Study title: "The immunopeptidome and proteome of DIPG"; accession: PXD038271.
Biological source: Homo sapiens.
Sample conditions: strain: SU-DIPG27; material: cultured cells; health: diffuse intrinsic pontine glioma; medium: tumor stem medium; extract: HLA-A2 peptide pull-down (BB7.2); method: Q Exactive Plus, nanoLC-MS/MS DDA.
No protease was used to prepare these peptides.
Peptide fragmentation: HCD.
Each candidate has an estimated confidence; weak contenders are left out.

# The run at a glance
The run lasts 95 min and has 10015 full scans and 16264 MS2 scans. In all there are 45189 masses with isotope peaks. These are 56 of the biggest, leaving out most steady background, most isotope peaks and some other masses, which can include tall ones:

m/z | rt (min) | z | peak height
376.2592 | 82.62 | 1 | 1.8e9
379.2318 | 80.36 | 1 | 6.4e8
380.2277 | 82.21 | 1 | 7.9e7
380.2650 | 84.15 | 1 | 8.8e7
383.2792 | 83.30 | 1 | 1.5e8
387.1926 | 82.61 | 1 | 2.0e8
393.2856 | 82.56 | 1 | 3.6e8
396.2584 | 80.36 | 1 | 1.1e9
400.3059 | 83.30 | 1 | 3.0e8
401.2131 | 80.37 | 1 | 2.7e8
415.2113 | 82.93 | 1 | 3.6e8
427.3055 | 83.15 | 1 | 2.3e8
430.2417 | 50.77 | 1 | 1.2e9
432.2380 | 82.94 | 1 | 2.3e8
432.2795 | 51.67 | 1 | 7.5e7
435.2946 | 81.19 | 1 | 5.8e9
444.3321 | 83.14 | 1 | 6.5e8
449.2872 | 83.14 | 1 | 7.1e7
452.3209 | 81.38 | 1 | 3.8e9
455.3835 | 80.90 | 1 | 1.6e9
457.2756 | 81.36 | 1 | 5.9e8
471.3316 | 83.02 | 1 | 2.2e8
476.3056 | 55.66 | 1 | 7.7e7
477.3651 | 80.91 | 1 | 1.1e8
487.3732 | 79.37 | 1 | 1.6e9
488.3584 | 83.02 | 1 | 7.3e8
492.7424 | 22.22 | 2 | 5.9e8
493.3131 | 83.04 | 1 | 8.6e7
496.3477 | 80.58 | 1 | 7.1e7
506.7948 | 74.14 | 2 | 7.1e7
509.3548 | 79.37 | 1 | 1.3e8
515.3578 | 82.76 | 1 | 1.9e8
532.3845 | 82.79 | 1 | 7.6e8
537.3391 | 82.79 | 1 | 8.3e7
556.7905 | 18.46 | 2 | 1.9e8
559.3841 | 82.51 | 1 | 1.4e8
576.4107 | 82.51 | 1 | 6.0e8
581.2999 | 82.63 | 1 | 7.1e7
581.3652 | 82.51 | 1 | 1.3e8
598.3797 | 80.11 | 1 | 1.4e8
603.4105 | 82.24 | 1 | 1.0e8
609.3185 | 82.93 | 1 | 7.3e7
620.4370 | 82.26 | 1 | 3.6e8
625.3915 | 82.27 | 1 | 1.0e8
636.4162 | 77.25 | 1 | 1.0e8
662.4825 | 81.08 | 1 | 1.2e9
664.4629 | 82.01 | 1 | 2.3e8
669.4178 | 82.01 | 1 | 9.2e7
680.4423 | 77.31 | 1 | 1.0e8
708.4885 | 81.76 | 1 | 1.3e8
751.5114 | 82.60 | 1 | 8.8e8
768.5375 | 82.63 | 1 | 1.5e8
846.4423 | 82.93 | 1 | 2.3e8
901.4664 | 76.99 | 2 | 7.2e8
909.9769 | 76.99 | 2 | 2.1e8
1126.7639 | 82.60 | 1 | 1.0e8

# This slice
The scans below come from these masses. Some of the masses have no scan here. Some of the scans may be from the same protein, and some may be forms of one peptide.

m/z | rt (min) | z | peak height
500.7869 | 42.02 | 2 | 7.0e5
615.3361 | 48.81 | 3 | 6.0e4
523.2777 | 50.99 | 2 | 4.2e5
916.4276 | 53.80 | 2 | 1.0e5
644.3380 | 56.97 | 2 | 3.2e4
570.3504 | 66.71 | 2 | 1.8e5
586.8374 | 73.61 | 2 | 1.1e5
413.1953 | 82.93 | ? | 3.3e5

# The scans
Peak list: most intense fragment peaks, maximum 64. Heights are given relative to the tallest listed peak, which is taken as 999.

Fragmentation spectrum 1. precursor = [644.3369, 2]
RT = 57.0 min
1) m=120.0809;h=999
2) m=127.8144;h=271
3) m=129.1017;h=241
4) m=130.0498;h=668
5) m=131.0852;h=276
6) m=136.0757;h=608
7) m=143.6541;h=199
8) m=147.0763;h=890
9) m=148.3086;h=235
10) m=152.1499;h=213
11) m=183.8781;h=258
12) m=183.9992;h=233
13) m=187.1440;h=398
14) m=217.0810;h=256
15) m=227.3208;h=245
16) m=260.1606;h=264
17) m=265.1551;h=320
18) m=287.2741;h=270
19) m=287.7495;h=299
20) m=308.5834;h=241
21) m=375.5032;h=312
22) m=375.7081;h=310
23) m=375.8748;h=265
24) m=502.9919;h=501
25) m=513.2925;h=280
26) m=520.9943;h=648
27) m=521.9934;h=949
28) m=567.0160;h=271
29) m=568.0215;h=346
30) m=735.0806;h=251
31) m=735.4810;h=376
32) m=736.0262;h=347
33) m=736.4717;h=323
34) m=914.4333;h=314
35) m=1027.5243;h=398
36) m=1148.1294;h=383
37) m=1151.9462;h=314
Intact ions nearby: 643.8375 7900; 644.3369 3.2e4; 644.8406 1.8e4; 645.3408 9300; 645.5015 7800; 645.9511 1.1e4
Annotated peaks: none made
Putative peptide: unidentified

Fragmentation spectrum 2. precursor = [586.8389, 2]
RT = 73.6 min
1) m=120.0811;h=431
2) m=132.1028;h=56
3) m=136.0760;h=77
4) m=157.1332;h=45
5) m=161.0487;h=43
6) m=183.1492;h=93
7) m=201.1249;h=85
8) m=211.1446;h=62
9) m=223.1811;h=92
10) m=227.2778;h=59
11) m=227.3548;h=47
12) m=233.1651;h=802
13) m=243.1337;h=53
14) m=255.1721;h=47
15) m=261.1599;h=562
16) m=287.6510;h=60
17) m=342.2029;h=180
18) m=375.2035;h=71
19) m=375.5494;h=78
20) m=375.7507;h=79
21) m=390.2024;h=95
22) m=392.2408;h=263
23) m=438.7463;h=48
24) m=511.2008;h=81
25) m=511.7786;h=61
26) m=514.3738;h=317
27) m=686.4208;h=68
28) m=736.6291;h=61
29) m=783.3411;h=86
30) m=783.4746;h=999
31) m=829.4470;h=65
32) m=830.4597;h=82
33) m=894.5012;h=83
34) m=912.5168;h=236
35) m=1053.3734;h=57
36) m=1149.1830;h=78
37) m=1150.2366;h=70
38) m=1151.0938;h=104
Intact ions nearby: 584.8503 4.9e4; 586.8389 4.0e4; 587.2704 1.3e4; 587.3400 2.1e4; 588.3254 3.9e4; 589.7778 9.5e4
Annotated peaks: 132.1028 (y(1)), 514.3738 (y(4)), 686.4208 (y(6)), 783.4746 (y(7)), 392.2408 (y(7)++), 912.5168 (y(8)), 261.1599 (b(2)), 390.2024 (b(3)), 894.5012 (y(8)-H2O), 233.1651 (a(2)), 243.1337 (int. LE), 120.0811 (immonium F)
Putative peptide: FLEPGDLRLL
Estimated probability: 99%
Source protein: Cytochrome c oxidase subunit 2 (MT-CO2, P00403)

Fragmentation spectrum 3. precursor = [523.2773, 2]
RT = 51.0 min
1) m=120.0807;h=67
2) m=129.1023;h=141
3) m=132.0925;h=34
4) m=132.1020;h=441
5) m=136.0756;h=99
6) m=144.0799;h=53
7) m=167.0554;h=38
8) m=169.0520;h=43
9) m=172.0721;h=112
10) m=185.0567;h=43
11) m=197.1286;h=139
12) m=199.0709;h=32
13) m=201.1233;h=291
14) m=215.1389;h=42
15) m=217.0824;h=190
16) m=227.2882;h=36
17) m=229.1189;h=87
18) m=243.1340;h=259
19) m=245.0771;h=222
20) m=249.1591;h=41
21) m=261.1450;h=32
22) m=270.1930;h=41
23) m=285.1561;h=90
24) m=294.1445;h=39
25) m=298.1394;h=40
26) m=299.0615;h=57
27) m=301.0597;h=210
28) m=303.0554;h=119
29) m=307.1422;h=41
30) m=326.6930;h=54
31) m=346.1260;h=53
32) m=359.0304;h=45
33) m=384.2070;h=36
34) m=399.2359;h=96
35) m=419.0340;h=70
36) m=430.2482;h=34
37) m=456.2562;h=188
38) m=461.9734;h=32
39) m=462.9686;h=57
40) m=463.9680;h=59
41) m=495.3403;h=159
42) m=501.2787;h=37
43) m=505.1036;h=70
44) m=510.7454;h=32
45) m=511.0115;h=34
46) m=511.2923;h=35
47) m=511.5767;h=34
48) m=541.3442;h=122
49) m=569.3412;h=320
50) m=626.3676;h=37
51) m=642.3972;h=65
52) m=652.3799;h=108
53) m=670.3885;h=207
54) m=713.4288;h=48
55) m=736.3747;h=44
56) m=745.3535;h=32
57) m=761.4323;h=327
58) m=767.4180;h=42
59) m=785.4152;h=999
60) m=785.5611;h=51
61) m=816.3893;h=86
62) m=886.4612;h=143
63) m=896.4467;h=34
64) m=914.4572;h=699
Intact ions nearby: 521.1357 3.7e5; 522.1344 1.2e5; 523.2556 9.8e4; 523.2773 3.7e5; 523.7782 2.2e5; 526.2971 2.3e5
Annotated peaks: 132.1020 (y(1)), 261.1450 (y(2)), 270.1930 (b(2)), 399.2359 (b(3)), 456.2562 (b(4)), 569.3412 (b(5)), 670.3885 (b(6)), 785.4152 (b(7)), 914.4572 (b(8)), 243.1340 (y(2)-H2O), 652.3799 (b(6)-H2O), 326.6930 (b(6)-H2O++), 384.2070 (b(7)-H2O++), 896.4467 (b(8)-H2O), 541.3442 (a(5)), 642.3972 (a(6)), 886.4612 (a(8)), 197.1286 (int. LT-H2O), 199.0709 (int. TD-H2O), 215.1389 (int. LT), 217.0824 (int. TD), 245.0771 (int. DE), 346.1260 (int. TDE)
Putative peptide: RLEGLTDEI
Estimated probability: 99%
Source protein: Keratin, type II cytoskeletal 8 (KRT8, P05787) (or a close relative)

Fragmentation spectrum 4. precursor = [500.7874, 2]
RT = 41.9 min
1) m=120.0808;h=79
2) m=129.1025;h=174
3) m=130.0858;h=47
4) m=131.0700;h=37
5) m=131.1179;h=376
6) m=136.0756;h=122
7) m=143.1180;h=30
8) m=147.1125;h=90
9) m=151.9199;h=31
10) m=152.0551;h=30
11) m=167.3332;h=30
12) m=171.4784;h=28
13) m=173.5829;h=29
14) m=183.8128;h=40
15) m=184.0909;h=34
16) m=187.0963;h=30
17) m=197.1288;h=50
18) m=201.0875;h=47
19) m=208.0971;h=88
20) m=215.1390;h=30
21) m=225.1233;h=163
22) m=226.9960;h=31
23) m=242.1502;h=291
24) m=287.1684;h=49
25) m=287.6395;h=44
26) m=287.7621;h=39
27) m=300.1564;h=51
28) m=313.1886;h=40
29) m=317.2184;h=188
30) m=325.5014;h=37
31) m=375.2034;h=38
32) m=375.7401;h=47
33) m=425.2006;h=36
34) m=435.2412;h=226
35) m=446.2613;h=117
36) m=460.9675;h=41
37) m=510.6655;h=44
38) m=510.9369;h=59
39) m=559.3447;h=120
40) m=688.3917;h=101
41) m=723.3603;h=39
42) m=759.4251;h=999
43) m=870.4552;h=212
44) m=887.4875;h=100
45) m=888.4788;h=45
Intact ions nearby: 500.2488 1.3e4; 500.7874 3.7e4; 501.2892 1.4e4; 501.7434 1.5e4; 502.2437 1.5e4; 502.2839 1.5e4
Annotated peaks: 147.1125 (y(1)), 317.2184 (y(3)), 446.2613 (y(4)), 559.3447 (y(5)), 688.3917 (y(6)), 759.4251 (y(7)), 887.4875 (y(8)), 242.1502 (b(2)), 313.1886 (b(3)), 129.1025 (y(1)-H2O), 130.0858 (y(1)-NH3), 870.4552 (y(8)-NH3), 435.2412 (y(8)-H2O++), 225.1233 (b(2)-NH3), 425.2006 (b(4)-NH3), 723.3603 (b(7)-H2O), 201.0875 (int. AE), 300.1564 (int. IEG)
Putative peptide: LQAEIEGLK
Estimated probability: 99%
Source protein: Keratin, type II cytoskeletal 8 (KRT8, P05787) (or a close relative)

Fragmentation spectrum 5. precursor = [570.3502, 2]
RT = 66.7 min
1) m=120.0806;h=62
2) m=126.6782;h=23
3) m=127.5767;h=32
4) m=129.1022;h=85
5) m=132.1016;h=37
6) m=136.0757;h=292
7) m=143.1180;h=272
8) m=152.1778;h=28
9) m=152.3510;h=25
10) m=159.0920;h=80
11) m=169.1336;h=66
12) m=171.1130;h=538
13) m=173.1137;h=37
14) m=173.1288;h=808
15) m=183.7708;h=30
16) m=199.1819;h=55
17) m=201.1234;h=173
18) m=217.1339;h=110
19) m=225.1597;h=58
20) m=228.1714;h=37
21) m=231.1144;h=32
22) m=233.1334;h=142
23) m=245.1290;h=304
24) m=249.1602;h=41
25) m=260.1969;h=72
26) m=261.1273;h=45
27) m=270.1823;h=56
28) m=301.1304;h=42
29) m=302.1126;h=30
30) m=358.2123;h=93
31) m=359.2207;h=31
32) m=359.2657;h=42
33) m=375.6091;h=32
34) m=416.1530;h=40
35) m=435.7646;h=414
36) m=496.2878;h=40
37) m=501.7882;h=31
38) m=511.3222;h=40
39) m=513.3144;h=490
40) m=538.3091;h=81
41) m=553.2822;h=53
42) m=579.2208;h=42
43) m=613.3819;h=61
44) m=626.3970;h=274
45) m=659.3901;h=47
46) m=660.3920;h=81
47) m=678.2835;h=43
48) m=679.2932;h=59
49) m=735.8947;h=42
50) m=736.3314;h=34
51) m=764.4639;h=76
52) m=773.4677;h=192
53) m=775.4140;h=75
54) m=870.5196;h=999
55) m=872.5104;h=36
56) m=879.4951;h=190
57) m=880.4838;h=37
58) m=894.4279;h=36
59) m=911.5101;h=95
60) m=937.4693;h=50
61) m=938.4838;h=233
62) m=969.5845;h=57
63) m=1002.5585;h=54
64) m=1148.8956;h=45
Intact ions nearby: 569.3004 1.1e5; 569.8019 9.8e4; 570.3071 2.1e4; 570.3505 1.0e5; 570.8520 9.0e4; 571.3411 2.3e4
Annotated peaks: 513.3144 (y(4)), 626.3970 (y(5)), 773.4677 (y(6)), 870.5196 (y(7)), 435.7646 (y(7)++), 969.5845 (y(8)), 171.1130 (b(2)), 270.1823 (b(3)), 496.2878 (b(5)-H2O), 143.1180 (a(2)), 217.1339 (int. PF-CO), 245.1290 (int. PF), 358.2123 (int. PFL), 120.0806 (immonium F)
Putative peptide: AVVPFLPLQR
Estimated probability: 99%
Source protein: Torsin-2A (TOR2A, Q5JU69)

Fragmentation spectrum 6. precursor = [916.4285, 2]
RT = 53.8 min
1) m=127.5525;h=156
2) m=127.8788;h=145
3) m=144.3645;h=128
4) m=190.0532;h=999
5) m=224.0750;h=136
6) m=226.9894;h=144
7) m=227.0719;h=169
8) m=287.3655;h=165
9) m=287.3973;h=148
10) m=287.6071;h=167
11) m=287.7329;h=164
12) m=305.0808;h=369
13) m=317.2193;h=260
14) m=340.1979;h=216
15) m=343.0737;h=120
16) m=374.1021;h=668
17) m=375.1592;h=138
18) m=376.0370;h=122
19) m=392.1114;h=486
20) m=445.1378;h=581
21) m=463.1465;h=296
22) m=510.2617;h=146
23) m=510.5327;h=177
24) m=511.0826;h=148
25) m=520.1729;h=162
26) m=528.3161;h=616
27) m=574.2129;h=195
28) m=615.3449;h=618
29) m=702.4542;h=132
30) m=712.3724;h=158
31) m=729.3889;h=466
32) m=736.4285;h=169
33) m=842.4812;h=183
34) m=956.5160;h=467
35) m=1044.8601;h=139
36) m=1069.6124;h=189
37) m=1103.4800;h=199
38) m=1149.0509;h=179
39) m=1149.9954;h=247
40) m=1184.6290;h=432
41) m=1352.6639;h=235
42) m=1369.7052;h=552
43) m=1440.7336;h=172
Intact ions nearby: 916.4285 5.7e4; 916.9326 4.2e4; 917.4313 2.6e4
Annotated peaks: 317.2193 (y(3)), 528.3161 (y(5)), 615.3449 (y(6)), 729.3889 (y(7)), 842.4812 (y(8)), 956.5160 (y(9)), 1069.6124 (y(10)), 1184.6290 (y(11)), 1369.7052 (y(13)), 1440.7336 (y(14)), 190.0532 (b(1)), 305.0808 (b(2)), 392.1114 (b(3)), 463.1465 (b(4)), 520.1729 (b(5)), 1103.4800 (b(10)), 712.3724 (y(7)-NH3), 1352.6639 (y(13)-NH3), 374.1021 (b(3)-H2O), 445.1378 (b(4)-H2O), 340.1979 (int. PNK)
Putative peptide: (ac)-M(ox)DSAGQDINLNSPNKGL
Estimated probability: 99%
Source protein: Tumor protein D54 (TPD52L2, O43399)

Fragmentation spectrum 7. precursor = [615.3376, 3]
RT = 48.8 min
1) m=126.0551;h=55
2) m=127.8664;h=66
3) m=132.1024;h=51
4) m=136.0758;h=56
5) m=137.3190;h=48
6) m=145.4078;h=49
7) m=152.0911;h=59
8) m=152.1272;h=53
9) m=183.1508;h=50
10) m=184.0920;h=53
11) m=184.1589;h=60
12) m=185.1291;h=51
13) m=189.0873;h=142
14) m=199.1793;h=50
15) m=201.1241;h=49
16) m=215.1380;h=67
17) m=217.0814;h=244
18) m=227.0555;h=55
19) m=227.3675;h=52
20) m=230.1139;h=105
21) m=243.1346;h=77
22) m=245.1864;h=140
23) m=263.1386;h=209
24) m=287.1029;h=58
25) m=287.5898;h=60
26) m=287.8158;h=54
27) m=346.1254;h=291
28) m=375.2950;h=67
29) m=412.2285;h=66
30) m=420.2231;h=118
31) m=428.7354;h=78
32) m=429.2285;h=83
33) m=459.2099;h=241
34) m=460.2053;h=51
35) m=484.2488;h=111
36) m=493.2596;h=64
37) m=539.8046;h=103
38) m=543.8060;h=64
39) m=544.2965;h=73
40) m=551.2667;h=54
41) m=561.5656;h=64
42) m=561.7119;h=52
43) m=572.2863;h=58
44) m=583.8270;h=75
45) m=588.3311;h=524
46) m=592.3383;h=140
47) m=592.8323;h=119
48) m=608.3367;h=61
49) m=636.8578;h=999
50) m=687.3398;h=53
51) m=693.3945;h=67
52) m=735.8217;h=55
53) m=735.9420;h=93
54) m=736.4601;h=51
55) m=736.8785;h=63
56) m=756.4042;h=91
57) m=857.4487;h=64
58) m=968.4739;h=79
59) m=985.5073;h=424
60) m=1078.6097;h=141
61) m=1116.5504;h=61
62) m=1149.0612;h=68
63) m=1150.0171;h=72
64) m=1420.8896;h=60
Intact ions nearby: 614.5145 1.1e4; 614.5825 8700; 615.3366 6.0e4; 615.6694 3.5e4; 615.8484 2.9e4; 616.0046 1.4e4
Annotated peaks: 412.2285 (y(4)), 1078.6097 (y(10)), 539.8046 (y(10)++), 588.3311 (y(11)++), 636.8578 (y(12)++), 693.3945 (y(13)++), 217.0814 (b(2)), 346.1254 (b(3)), 459.2099 (b(4)), 572.2863 (b(5)), 189.0873 (a(2)), 544.2965 (a(5)), 215.1380 (int. EL-CO), 230.1139 (int. QT), 243.1346 (int. EL)
Putative peptide: SEELLPPPVQTQIKGHA
Estimated probability: 90%
Source protein: NADH dehydrogenase [ubiquinone] 1 alpha subcomplex assembly factor 2 (NDUFAF2, Q8N183)

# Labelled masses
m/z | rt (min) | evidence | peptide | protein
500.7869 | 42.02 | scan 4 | LQAEIEGLK | KRT8 (or a close relative)
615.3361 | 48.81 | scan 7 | SEELLPPPVQTQIKGHA | NDUFAF2
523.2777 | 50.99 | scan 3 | RLEGLTDEI | KRT8 (or a close relative)
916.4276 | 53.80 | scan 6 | (ac)-M(ox)DSAGQDINLNSPNKGL | TPD52L2
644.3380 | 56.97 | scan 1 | no label | -
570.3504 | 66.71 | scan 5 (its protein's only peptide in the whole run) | AVVPFLPLQR | TOR2A (rests on one peptide)
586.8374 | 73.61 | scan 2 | FLEPGDLRLL | MT-CO2
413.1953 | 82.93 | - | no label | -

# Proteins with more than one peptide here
- Scans 3 and 4: 2 peptides of Keratin, type II cytoskeletal 8 (KRT8, P05787). These scans cover residues 213-221 and 317-325 of its 483 residues.